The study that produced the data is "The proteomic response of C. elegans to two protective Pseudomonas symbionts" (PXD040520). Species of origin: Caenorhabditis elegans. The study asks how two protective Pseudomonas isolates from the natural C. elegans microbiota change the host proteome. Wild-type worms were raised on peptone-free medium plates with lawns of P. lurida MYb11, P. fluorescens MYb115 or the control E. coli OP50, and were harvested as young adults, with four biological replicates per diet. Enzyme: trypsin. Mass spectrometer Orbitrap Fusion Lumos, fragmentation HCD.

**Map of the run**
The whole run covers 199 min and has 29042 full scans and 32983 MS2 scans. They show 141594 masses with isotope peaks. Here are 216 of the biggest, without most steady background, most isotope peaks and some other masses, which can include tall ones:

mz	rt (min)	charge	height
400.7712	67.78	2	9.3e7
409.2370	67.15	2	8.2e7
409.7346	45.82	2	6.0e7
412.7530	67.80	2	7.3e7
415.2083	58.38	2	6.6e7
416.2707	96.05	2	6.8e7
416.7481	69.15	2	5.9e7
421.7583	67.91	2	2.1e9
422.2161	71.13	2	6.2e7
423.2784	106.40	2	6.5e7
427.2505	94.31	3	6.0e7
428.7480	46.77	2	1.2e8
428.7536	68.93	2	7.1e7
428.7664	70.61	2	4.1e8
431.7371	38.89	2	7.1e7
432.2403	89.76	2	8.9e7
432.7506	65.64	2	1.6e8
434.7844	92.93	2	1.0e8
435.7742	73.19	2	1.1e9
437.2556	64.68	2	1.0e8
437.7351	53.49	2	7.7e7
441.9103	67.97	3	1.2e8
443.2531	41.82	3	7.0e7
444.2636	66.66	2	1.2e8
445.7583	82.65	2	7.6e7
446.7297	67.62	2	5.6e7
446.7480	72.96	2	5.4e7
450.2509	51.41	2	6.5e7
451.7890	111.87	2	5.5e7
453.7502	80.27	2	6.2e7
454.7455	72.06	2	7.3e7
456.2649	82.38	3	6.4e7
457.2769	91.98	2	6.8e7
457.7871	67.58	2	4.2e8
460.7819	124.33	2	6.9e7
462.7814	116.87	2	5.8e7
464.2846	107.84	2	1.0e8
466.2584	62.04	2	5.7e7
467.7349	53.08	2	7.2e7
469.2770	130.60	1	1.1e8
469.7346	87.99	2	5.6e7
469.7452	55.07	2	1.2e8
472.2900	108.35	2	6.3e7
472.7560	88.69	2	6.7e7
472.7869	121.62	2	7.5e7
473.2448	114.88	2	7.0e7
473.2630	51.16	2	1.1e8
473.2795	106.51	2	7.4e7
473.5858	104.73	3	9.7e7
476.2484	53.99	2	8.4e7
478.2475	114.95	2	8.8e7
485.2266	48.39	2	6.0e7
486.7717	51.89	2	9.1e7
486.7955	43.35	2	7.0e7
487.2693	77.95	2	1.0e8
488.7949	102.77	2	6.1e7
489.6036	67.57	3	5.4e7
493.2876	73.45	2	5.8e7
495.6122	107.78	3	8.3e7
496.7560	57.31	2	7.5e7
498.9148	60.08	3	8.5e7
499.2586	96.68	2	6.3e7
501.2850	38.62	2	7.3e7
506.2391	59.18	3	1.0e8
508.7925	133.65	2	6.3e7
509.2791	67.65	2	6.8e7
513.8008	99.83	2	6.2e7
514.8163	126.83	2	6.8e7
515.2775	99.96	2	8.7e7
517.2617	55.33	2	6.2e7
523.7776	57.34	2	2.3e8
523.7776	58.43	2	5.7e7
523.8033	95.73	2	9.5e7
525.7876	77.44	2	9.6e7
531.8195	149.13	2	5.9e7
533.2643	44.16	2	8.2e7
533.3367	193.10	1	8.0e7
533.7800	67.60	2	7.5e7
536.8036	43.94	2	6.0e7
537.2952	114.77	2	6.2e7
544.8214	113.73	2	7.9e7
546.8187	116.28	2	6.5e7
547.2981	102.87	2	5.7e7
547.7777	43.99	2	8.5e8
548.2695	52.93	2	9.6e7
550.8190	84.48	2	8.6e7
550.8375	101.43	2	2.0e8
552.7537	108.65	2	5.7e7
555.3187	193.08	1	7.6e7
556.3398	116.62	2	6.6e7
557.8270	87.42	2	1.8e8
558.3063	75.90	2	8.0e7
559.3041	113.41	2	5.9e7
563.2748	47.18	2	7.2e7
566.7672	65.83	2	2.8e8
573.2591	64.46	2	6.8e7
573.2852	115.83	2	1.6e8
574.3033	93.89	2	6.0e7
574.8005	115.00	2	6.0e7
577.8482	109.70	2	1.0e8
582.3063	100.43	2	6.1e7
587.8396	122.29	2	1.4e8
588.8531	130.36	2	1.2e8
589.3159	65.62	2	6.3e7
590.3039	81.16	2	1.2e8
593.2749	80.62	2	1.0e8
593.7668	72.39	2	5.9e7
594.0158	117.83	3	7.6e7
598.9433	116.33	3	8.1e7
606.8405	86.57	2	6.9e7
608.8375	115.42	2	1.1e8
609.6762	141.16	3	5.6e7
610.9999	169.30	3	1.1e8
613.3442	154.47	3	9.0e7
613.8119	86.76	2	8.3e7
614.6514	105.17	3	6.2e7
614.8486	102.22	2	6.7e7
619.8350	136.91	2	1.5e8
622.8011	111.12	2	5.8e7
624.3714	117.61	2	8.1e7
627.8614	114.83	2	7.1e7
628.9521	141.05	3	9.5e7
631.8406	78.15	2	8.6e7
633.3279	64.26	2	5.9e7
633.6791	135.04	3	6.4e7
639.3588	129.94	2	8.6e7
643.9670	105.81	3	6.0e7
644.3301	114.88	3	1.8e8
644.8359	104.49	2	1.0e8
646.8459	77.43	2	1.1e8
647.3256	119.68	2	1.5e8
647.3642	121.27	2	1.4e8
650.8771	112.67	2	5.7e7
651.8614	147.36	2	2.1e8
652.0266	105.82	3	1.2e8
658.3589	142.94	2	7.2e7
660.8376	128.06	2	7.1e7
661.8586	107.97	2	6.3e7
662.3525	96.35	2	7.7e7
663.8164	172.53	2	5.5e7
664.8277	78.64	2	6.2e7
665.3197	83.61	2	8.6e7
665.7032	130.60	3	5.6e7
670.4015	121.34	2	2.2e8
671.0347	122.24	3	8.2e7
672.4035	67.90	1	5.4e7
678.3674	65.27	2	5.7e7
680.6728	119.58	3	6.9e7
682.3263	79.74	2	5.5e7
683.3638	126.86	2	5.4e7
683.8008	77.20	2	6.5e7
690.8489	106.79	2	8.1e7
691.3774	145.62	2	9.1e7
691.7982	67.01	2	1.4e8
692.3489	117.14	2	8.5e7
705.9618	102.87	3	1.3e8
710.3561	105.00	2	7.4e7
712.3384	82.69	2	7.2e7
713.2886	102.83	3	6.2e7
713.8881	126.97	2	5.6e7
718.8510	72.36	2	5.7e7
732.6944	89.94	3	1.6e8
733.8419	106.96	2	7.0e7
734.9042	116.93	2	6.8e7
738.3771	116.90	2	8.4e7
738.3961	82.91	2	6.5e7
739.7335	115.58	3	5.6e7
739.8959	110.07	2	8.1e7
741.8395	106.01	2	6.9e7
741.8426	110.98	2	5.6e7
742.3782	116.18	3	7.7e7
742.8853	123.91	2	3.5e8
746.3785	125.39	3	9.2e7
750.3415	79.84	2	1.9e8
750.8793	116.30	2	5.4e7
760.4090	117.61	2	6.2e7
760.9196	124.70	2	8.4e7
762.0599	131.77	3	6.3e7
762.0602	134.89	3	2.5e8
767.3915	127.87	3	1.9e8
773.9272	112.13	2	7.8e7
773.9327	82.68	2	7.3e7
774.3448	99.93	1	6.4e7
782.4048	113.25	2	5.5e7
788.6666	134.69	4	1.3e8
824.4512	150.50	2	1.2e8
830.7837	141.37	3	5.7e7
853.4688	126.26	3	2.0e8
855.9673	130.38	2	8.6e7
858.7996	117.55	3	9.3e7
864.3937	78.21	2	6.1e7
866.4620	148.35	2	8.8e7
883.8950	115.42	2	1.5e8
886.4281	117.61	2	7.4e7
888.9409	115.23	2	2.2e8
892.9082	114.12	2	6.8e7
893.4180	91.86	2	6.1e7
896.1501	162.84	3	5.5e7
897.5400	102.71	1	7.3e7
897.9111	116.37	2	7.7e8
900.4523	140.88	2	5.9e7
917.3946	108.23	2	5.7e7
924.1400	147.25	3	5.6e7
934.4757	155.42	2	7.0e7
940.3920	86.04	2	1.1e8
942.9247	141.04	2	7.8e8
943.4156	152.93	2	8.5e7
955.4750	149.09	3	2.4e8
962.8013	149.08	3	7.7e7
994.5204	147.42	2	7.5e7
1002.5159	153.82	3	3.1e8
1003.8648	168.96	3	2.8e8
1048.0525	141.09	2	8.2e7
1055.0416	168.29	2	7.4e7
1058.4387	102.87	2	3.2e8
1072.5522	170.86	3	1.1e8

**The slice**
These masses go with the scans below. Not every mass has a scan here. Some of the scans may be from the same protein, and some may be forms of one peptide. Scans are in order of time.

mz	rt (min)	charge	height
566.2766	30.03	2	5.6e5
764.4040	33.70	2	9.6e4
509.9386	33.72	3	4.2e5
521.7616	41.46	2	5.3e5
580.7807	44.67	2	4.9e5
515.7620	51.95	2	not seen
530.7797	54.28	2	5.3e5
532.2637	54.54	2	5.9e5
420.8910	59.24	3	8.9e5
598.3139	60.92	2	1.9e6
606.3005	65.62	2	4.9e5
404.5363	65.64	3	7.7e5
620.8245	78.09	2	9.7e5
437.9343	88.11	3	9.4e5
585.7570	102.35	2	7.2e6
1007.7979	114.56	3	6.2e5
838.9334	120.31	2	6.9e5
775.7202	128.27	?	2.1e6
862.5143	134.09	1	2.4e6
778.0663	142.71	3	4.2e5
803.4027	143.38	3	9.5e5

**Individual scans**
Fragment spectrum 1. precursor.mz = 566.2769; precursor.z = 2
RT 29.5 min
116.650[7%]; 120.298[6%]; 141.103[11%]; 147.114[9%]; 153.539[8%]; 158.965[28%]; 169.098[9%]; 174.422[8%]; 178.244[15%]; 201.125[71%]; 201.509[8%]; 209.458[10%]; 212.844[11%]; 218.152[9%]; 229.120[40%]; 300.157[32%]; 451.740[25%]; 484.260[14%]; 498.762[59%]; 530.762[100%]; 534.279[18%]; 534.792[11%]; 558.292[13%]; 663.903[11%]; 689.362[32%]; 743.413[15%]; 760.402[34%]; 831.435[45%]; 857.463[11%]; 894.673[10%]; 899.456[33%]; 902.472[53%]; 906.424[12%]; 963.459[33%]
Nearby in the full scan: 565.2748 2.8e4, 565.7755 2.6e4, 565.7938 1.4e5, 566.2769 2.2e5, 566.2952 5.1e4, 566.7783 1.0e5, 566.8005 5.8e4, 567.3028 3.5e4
Top candidate: APGGQNEM[Oxidation]LAK [near certain, 99%]
Matched peaks: a2 = 141.103 | y1 = 147.114 | b2 = 169.098 | y2-NH3 = 201.125 | y2 = 218.152 | y10-CH4SO(2+) = 498.762 | y10(2+) = 530.762 | p-CH4SO(2+) = 534.279 | y8 = 906.424 | y9 = 963.459
Likely interfering peptide: DIAAASSRPDK [z=2] - b2 = 229.120 | b3 = 300.157 | y6 = 689.362 | y7 = 760.402 | y8 = 831.435 | y9 = 902.472

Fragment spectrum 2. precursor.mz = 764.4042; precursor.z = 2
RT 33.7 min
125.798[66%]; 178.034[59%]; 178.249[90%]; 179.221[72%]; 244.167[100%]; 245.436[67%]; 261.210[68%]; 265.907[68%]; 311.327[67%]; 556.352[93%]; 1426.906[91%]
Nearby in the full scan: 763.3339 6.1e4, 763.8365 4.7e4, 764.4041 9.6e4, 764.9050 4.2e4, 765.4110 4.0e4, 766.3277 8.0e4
Top candidate: VTVTEQGEQPSKPK [toss-up, 60%]; else anything else [toss-up, 40%]
Matched peaks: y2 = 244.167 | y5 = 556.352

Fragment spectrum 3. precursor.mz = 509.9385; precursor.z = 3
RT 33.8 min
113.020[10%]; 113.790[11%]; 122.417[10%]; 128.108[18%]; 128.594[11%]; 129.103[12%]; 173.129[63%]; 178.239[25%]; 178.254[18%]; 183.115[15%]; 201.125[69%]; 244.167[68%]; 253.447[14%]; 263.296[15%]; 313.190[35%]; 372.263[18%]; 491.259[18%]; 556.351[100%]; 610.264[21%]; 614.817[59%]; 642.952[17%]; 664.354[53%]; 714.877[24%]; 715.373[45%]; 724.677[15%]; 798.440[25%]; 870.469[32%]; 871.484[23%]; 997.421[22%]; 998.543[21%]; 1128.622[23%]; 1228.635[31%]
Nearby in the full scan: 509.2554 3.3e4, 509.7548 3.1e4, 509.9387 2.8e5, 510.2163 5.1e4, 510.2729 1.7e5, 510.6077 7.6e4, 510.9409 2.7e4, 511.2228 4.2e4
Top candidate: VTVTEQGEQPSKPK [near certain, 99%]
Matched peaks: y1-H2O = 129.103 | a2 = 173.129 | b2-H2O = 183.115 | b2 = 201.125 | y2 = 244.167 | internal PSK = 313.190 | y3 = 372.263 | y9-NH3(2+) = 491.259 | y5 = 556.351 | y11(2+) = 614.817 | y12(2+) = 664.354 | y13(2+) = 714.877 | b7 = 715.373 | y8 = 870.469 | y9 = 998.543 | y11 = 1228.635

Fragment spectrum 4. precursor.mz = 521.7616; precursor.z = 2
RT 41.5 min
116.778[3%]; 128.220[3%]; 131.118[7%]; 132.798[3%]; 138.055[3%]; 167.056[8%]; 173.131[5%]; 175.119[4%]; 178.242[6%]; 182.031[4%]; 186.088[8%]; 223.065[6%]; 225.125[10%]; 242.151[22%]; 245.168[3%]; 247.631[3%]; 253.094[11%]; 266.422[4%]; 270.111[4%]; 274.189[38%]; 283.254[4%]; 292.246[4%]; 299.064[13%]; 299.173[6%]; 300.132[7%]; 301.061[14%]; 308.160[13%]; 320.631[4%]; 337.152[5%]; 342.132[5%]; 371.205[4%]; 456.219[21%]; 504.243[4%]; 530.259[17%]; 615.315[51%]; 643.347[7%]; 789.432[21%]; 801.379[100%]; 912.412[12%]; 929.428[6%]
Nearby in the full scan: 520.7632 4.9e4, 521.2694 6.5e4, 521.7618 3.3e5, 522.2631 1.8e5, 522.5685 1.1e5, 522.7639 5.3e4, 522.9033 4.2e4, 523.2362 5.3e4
Top candidate: IQGEPEDVR [near certain, 99%]
Matched peaks: y1 = 175.119 | internal QG = 186.088 | b2-NH3 = 225.125 | b2 = 242.151 | y2 = 274.189 | b3 = 299.173 | y5(2+) = 308.160 | internal PED = 342.132 | y3-H2O = 371.205 | y8-H2O(2+) = 456.219 | y5 = 615.315 | y7 = 801.379 | y8-NH3 = 912.412 | y8 = 929.428

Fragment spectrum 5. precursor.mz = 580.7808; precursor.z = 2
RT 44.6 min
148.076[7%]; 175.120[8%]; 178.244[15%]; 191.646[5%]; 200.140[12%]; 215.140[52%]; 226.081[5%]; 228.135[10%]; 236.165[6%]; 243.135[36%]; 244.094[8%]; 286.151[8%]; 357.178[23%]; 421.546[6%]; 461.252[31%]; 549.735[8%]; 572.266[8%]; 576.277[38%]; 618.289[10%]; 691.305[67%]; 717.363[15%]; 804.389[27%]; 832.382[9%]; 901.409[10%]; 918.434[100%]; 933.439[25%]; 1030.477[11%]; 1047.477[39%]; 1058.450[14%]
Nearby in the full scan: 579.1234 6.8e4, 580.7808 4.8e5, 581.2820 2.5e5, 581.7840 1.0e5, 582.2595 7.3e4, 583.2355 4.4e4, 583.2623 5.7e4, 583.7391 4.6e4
Top candidate: IENLDDGTQR [near certain, 99%]
Matched peaks: y1 = 175.120 | internal NL-CO = 200.140 | a2 = 215.140 | internal NL = 228.135 | b2 = 243.135 | internal EN = 244.094 | y2-NH3 = 286.151 | b3 = 357.178 | y4 = 461.252 | p-NH3(2+) = 572.266 | y5 = 576.277 | y6 = 691.305 | y7 = 804.389 | y8-NH3 = 901.409 | y8 = 918.434 | y9 = 1047.477

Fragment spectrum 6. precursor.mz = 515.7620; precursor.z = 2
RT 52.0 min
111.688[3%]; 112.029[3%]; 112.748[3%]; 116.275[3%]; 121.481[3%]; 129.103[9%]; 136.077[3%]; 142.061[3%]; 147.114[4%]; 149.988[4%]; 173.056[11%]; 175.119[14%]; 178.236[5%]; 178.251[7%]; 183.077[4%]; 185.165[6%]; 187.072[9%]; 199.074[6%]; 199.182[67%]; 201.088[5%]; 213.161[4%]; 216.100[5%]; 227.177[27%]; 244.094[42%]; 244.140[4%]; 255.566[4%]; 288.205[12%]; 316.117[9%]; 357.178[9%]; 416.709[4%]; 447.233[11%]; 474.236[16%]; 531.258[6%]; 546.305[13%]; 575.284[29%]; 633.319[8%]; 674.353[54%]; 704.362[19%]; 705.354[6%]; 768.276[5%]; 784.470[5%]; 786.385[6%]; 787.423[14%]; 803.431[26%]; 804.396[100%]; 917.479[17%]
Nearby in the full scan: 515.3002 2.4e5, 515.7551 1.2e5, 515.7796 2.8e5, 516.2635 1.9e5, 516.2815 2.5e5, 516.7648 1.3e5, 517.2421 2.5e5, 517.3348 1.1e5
Top candidate: DGAIVTPSDR [near certain, 99%]
Matched peaks: b2 = 173.056 | y1 = 175.119 | a3 = 216.100 | b3 = 244.094 | b4 = 357.178 | y4 = 474.236 | y5 = 575.284 | y6 = 674.353 | y7 = 787.423

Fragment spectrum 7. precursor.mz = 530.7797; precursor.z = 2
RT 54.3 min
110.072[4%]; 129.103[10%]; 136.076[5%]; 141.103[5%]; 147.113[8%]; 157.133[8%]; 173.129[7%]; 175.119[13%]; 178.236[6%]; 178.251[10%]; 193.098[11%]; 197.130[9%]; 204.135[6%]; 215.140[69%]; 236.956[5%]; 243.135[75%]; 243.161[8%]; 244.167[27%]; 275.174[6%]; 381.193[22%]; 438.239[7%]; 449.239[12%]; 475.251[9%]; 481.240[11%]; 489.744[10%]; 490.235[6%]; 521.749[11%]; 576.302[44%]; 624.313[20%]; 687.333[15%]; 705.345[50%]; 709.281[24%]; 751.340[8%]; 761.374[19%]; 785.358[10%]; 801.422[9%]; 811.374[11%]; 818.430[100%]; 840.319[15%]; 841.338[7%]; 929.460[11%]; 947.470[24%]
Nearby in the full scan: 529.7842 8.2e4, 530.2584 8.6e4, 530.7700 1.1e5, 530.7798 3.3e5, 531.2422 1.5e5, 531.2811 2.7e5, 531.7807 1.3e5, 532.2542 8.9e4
Top candidate: LEIETSGSPK [near certain, 99%]
Matched peaks: y1-H2O = 129.103 | y1 = 147.113 | a2 = 215.140 | b2 = 243.135 | y2 = 244.167 | y5 = 475.251 | y6 = 576.302 | y7-H2O = 687.333 | y7 = 705.345 | y8 = 818.430 | y9-H2O = 929.460 | y9 = 947.470

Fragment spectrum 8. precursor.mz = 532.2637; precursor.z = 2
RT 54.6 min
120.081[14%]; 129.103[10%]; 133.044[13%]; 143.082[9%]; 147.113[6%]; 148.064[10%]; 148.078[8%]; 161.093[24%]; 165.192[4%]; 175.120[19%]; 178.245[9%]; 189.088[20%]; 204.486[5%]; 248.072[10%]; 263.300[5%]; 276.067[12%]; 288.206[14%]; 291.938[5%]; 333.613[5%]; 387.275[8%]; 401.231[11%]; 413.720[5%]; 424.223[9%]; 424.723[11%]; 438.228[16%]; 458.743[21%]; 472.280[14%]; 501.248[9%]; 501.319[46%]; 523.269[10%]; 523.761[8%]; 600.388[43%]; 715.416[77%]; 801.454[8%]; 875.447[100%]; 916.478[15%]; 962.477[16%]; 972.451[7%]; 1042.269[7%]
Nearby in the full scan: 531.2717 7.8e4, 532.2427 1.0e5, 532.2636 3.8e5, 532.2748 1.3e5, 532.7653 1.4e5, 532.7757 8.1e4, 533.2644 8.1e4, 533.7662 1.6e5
Top candidate: TSC[Carbamidomethyl]DVNVIR [near certain, 99%]
Matched peaks: imm(C(cam)) = 133.044 | a2 = 161.093 | y1 = 175.120 | b2 = 189.088 | internal SC[Carbamidomethyl] = 248.072 | internal C[Carbamidomethyl]D = 276.067 | y2 = 288.206 | y3 = 387.275 | y7(2+) = 438.228 | y4 = 501.319 | y5 = 600.388 | y6 = 715.416 | y7 = 875.447 | y8 = 962.477

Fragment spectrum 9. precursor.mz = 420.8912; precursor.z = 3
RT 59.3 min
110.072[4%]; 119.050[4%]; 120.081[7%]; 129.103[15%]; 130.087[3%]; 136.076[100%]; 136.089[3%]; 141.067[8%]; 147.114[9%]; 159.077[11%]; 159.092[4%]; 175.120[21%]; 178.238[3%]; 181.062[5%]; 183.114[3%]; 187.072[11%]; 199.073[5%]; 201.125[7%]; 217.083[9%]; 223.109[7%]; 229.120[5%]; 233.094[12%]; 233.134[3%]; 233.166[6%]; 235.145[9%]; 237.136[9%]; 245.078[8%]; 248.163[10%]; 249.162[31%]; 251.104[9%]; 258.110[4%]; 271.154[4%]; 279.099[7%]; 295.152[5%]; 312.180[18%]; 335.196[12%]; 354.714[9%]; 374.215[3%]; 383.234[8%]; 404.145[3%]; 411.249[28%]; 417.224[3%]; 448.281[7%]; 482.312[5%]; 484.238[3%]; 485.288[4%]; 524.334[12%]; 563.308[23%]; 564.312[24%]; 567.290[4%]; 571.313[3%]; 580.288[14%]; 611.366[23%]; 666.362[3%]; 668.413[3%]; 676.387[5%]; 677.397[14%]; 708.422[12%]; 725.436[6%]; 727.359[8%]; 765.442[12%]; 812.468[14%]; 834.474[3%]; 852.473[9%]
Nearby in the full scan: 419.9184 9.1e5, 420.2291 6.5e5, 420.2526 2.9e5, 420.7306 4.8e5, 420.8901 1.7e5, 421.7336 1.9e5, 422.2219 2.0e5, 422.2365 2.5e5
Top candidate: GEVYSGSVVHVK [near certain, 99%]
Matched peaks: imm(H) = 110.072 | y1-H2O = 129.103 | y1-NH3 = 130.087 | imm(Y) = 136.076 | y1 = 147.114 | a2 = 159.077 | b2 = 187.072 | y4 = 482.312 | y6 = 668.413 | y7 = 725.436 | y8 = 812.468

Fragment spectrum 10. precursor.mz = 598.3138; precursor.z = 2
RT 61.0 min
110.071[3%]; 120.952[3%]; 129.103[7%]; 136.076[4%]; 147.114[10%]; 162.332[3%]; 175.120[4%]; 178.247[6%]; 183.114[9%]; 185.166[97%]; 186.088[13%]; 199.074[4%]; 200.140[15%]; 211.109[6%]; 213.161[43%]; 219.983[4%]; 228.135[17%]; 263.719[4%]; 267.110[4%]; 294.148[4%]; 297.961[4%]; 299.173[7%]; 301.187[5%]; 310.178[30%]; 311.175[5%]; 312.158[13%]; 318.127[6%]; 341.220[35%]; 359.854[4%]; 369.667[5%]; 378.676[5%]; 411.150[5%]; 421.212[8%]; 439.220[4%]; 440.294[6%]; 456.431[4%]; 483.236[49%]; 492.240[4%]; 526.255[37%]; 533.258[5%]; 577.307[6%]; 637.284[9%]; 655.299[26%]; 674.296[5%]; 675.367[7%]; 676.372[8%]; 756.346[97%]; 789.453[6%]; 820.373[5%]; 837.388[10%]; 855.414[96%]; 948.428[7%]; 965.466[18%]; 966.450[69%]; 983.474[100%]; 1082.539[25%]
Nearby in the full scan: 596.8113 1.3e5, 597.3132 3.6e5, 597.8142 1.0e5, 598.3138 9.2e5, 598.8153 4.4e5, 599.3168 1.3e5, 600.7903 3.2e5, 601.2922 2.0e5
Top candidate: IVQVTESEYK [near certain, 99%]
Matched peaks: y1-H2O = 129.103 | imm(Y) = 136.076 | y1 = 147.114 | a2 = 185.166 | internal VQ-CO = 200.140 | b2 = 213.161 | internal VQ = 228.135 | y2 = 310.178 | b3 = 341.220 | y6-H2O(2+) = 369.667 | y6(2+) = 378.676 | y3-H2O = 421.212 | y3 = 439.220 | b4 = 440.294 | y8-H2O(2+) = 483.236 | y8(2+) = 492.240 | y4 = 526.255 | y9-NH3(2+) = 533.258 | y5-H2O = 637.284 | y5 = 655.299 | y6 = 756.346 | y7 = 855.414 | y8-H2O = 965.466 | y8-NH3 = 966.450 | y8 = 983.474 | y9 = 1082.539

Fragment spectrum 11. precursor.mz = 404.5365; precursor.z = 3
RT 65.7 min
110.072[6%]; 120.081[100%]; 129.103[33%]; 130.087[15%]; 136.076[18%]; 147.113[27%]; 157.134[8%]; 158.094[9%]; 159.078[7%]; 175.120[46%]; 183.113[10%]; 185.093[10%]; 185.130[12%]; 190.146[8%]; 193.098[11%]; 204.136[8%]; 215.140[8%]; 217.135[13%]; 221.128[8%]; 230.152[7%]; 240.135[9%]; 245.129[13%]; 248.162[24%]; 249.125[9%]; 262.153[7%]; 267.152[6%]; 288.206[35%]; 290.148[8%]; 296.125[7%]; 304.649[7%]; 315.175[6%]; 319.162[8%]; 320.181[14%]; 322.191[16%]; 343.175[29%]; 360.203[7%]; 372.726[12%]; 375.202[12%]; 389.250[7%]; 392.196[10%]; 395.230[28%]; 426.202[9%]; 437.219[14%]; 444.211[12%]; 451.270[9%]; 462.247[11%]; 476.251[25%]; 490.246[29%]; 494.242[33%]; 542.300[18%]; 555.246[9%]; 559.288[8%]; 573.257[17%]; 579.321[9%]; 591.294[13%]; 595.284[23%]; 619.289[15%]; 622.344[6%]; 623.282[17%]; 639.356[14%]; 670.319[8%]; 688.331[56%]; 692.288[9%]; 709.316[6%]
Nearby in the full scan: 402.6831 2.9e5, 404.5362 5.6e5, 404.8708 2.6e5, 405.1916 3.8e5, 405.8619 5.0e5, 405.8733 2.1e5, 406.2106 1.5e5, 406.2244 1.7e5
Top candidate: KEGEEPFFTK [near certain, 99%]
Matched peaks: imm(F) = 120.081 | y1-H2O = 129.103 | y1-NH3 = 130.087 | y1 = 147.113 | a2 = 230.152 | b2-H2O = 240.135 | y2 = 248.162 | y5(2+) = 320.181 | internal PFF = 392.196 | y3 = 395.230 | b4-H2O = 426.202 | b4 = 444.211 | y4 = 542.300 | b5-H2O = 555.246 | b5 = 573.257 | y5 = 639.356
Likely interfering peptide: RGEFETGFDR [z=3] - y1 = 175.120 | y2 = 290.148 | b3 = 343.175 | y3 = 437.219 | b4 = 490.246 | y4 = 494.242 | y5 = 595.284 | b5 = 619.289

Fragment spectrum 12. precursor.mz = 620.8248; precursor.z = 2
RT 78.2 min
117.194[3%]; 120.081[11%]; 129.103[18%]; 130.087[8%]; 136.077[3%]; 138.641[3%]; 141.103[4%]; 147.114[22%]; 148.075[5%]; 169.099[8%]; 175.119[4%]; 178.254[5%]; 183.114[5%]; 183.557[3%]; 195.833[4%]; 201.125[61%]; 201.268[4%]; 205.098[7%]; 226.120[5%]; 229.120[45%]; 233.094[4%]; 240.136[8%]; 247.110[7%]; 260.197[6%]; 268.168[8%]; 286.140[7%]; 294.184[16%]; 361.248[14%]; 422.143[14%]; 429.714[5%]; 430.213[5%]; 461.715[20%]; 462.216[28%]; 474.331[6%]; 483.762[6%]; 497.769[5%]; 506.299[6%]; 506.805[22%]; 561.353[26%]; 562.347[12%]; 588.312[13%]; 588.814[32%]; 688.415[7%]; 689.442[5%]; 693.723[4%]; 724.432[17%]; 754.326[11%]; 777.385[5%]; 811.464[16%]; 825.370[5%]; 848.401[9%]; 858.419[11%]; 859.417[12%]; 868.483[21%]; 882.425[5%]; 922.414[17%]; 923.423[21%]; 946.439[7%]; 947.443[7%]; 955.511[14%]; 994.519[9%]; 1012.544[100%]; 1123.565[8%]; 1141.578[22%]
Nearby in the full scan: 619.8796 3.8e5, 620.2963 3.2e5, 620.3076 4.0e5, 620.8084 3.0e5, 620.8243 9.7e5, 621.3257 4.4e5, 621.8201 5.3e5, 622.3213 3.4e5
Top candidate: VEGSGSYSITIK [near certain, 99%]
Matched peaks: y1-H2O = 129.103 | y1-NH3 = 130.087 | imm(Y) = 136.077 | y1 = 147.114 | a2 = 201.125 | b2 = 229.120 | y2 = 260.197 | b3 = 286.140 | y3 = 361.248 | y4 = 474.331 | y10-H2O(2+) = 497.769 | y5 = 561.353 | y6 = 724.432 | y7 = 811.464 | y8 = 868.483 | y9 = 955.511 | y10-H2O = 994.519 | y10 = 1012.544 | y11-H2O = 1123.565 | y11 = 1141.578

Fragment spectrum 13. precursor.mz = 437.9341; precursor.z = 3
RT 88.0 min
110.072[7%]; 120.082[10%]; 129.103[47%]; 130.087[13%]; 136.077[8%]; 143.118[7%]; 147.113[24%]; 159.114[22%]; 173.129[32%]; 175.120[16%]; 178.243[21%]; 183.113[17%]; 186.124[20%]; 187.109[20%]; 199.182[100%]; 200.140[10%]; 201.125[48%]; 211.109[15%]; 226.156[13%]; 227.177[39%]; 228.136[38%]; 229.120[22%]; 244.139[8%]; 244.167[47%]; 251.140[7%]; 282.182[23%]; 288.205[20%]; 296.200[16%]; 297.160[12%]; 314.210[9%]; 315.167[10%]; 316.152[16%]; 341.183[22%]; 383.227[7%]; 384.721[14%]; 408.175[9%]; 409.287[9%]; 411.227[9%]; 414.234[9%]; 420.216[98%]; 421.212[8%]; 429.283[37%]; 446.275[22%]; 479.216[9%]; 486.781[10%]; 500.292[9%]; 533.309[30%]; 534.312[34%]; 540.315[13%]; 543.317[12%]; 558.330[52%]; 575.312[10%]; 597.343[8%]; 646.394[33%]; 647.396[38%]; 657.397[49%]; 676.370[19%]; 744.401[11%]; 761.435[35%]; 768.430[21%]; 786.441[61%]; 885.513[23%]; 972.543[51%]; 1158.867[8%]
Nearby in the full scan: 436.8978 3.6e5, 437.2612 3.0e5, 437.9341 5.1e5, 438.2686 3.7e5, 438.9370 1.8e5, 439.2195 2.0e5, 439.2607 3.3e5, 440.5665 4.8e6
Top candidate: ILLSVEVEGKPK [near certain, 99%]
Matched peaks: y1-H2O = 129.103 | y1-NH3 = 130.087 | y1 = 147.113 | internal SV-CO = 159.114 | internal LS-CO = 173.129 | internal LS-H2O = 183.113 | internal GK = 186.124 | internal SV = 187.109 | a2 = 199.182 | internal LS = 201.125 | internal VE-H2O = 211.109 | y2-H2O = 226.156 | b2 = 227.177 | internal VE = 229.120 | y2 = 244.167 | internal LLS-H2O = 296.200 | internal EGK-H2O = 297.160 | internal LLS = 314.210 | internal EGK = 315.167 | internal SVE = 316.152 | y7-H2O(2+) = 384.721 | b4-H2O = 409.287 | internal VEGK = 414.234 | y4 = 429.283 | y10-H2O(2+) = 534.312 | y5-H2O = 540.315 | y10(2+) = 543.317 | y5 = 558.330 | y6 = 657.397 | y7-H2O = 768.430 | y7 = 786.441 | y8 = 885.513 | y9 = 972.543

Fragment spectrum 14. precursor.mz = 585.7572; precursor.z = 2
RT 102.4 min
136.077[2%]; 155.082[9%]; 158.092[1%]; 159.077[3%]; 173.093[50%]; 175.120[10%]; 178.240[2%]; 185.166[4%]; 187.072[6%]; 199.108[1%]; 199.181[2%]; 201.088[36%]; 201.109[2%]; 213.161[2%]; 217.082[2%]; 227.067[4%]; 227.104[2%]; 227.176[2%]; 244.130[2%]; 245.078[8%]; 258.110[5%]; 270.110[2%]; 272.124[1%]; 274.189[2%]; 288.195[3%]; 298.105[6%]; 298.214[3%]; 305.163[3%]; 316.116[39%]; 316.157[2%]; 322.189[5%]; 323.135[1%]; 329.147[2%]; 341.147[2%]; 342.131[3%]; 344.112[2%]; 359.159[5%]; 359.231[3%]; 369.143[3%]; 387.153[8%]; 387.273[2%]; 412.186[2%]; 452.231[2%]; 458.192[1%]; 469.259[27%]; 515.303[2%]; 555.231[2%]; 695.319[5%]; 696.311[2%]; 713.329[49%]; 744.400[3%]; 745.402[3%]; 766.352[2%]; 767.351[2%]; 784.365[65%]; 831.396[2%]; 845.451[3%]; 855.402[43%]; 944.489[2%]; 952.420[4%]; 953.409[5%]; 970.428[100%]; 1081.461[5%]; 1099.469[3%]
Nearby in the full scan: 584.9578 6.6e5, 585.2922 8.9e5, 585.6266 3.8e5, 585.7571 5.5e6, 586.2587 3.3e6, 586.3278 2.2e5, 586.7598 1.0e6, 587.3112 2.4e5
Top candidate: AEDAAEDFFR [near certain, 99%]
Matched peaks: y1-NH3 = 158.092 | internal DA-CO = 159.077 | a2 = 173.093 | y1 = 175.120 | internal DA = 187.072 | b2 = 201.088 | internal ED-CO = 217.082 | internal ED-H2O = 227.067 | internal ED = 245.078 | internal DAA = 258.110 | internal AAE = 272.124 | b3-H2O = 298.105 | y2-NH3 = 305.163 | b3 = 316.116 | y2 = 322.189 | a4 = 359.159 | b4-H2O = 369.143 | b4 = 387.153 | y3-NH3 = 452.231 | b5 = 458.192 | y3 = 469.259 | y5-H2O = 695.319 | y5 = 713.329 | y6-H2O = 766.352 | y6 = 784.365 | y7 = 855.402 | y8-H2O = 952.420 | y8-NH3 = 953.409 | y8 = 970.428 | y9-H2O = 1081.461 | y9 = 1099.469

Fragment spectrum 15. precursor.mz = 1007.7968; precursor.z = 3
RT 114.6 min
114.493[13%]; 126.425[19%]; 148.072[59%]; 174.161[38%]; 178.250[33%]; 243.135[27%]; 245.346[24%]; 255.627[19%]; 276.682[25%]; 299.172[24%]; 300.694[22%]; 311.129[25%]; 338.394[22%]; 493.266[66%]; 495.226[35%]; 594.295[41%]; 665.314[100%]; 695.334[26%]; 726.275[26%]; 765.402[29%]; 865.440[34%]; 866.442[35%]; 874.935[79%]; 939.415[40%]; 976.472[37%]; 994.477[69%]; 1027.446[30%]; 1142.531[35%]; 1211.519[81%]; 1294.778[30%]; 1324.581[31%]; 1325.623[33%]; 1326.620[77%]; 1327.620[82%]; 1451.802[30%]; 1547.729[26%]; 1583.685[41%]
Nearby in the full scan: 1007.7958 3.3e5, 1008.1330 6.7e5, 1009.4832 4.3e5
Top candidate: VEEHVTDESGQLEEIGQFETVGDTASSK [very likely, 90%]
Matched peaks: internal LE = 243.135 | internal GQL = 299.172 | y5 = 493.266 | b4 = 495.226 | b5 = 594.295 | y7 = 665.314 | b6 = 695.334 | y9 = 865.440 | y9 isotope = 866.442 | b8 = 939.415 | y10-H2O = 976.472 | y10 = 994.477 | b11 = 1211.519 | y13 = 1326.620 | y13 isotope = 1327.620

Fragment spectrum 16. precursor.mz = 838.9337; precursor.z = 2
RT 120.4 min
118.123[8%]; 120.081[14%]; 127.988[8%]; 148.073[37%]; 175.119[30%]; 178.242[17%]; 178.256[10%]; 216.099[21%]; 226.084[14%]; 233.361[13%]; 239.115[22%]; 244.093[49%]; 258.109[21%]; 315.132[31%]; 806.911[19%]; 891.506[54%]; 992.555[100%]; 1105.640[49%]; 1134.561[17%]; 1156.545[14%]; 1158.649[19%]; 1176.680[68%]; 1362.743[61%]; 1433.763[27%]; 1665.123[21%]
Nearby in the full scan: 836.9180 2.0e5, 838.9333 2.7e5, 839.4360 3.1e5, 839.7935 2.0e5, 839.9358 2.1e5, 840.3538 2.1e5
Top candidate: NEAGEALTTANFGIIR [very likely, 90%]
Matched peaks: imm(F) = 120.081 | y1 = 175.119 | a2 = 216.099 | b2-H2O = 226.084 | b2 = 244.093 | internal EAG = 258.109 | b3 = 315.132 | y8 = 891.506 | y9 = 992.555 | y10 = 1105.640 | y11 = 1176.680 | y13 = 1362.743

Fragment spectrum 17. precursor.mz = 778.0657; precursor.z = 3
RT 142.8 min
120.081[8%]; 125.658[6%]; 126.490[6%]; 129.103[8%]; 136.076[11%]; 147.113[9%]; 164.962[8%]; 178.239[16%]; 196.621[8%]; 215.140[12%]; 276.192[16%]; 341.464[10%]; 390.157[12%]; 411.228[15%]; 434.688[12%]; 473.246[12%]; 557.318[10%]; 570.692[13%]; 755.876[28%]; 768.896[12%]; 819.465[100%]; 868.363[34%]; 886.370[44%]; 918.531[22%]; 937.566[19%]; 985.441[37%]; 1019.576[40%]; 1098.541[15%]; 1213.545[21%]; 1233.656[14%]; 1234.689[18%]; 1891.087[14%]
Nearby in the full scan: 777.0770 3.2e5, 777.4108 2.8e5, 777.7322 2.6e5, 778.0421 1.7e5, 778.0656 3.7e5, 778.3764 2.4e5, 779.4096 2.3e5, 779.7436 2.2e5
Top candidate: NSHGSASSSAVLDVTVPFLDSIK isolated at M+1 [very likely, 90%]
Matched peaks: imm(F) = 120.081 | y1-H2O = 129.103 | y1 = 147.113 | b10-H2O(2+) = 434.688 | y7 = 819.465 | b10-H2O = 868.363 | b10 = 886.370 | y8 = 918.531 | b11 = 985.441 | y9 = 1019.576 | b13 = 1213.545 | y11 = 1233.656

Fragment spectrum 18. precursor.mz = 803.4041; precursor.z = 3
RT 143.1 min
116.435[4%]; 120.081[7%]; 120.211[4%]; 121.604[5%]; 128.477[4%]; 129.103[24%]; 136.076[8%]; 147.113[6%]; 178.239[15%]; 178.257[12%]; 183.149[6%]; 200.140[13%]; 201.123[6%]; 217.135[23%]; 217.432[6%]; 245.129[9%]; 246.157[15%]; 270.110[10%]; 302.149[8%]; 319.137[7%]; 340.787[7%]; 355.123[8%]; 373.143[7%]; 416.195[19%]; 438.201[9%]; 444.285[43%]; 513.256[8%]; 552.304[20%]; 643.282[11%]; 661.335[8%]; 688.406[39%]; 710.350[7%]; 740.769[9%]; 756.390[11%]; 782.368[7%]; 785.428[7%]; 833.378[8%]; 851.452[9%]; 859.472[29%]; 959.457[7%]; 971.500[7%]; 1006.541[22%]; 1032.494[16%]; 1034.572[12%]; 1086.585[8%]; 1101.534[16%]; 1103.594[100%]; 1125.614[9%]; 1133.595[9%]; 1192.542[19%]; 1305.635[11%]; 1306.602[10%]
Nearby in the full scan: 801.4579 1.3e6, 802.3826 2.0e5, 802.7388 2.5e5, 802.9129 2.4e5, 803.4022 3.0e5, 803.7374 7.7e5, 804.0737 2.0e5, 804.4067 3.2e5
Top candidate: AKPGDSVTFEC[Carbamidomethyl]LPFGNPFPSIK [very likely, 90%]
Matched peaks: imm(F) = 120.081 | y1-H2O = 129.103 | y1 = 147.113 | b2 = 200.140 | internal VT = 201.123 | internal PF-CO = 217.135 | internal PF = 245.129 | internal PGD = 270.110 | internal PFG = 302.149 | internal PFGN = 416.195 | y4 = 444.285 | y10(2+) = 552.304 | y6 = 688.406 | b8 = 756.390 | y7-NH3 = 785.428 | y8 = 859.472 | y9 = 1006.541 | b10 = 1032.494 | y10 = 1103.594 | b11 = 1192.542 | b12 = 1305.635

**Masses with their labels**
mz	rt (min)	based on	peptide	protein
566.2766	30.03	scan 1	APGGQNEM[Oxidation]LAK	sft-4
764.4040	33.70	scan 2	VTVTEQGEQPSKPK (uncertain)	unc-89, if the peptide is right
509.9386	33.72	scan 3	VTVTEQGEQPSKPK	unc-89
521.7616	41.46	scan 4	IQGEPEDVR	unc-89
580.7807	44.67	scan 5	IENLDDGTQR	unc-89
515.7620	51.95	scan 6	DGAIVTPSDR	unc-89
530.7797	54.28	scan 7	LEIETSGSPK	unc-89
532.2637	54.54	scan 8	TSC[Carbamidomethyl]DVNVIR	unc-89
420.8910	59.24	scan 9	GEVYSGSVVHVK	unc-89
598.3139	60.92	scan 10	IVQVTESEYK	unc-89
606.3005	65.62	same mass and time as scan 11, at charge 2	KEGEEPFFTK	unc-89
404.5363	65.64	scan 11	KEGEEPFFTK	unc-89
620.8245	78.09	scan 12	VEGSGSYSITIK	unc-89
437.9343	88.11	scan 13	ILLSVEVEGKPK	unc-89
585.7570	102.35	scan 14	AEDAAEDFFR	sft-4
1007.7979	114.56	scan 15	VEEHVTDESGQLEEIGQFETVGDTASSK	unc-89
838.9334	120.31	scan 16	NEAGEALTTANFGIIR	unc-89
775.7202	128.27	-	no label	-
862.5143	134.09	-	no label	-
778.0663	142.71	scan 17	NSHGSASSSAVLDVTVPFLDSIK isolated at M+1	unc-89
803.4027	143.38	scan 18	AKPGDSVTFEC[Carbamidomethyl]LPFGNPFPSIK	unc-89

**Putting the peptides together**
- Scans 1 and 14: 2 peptides of Surfeit locus protein 4 homolog (sft-4, Q18864). These scans cover residues 6-26 of its 277 residues.
- Scans 3, 4, 5, 6, 7, 8, 9, 10, 11, 12, 13, 15, 16, 17 and 18: 15 peptides of Muscle M-line assembly protein unc-89 (unc-89, O01761). These scans cover residues 3337-3348, 3462-3477, 3782-3809, 3968-3977, 4130-4141, 4160-4169, 4607-4616, 4803-4811, 5049-5060, 5159-5172, 5482-5491, 5737-5746, 5899-5907, 5936-5957 and 6227-6249 of its 8081 residues. Scan 2 may belong here too.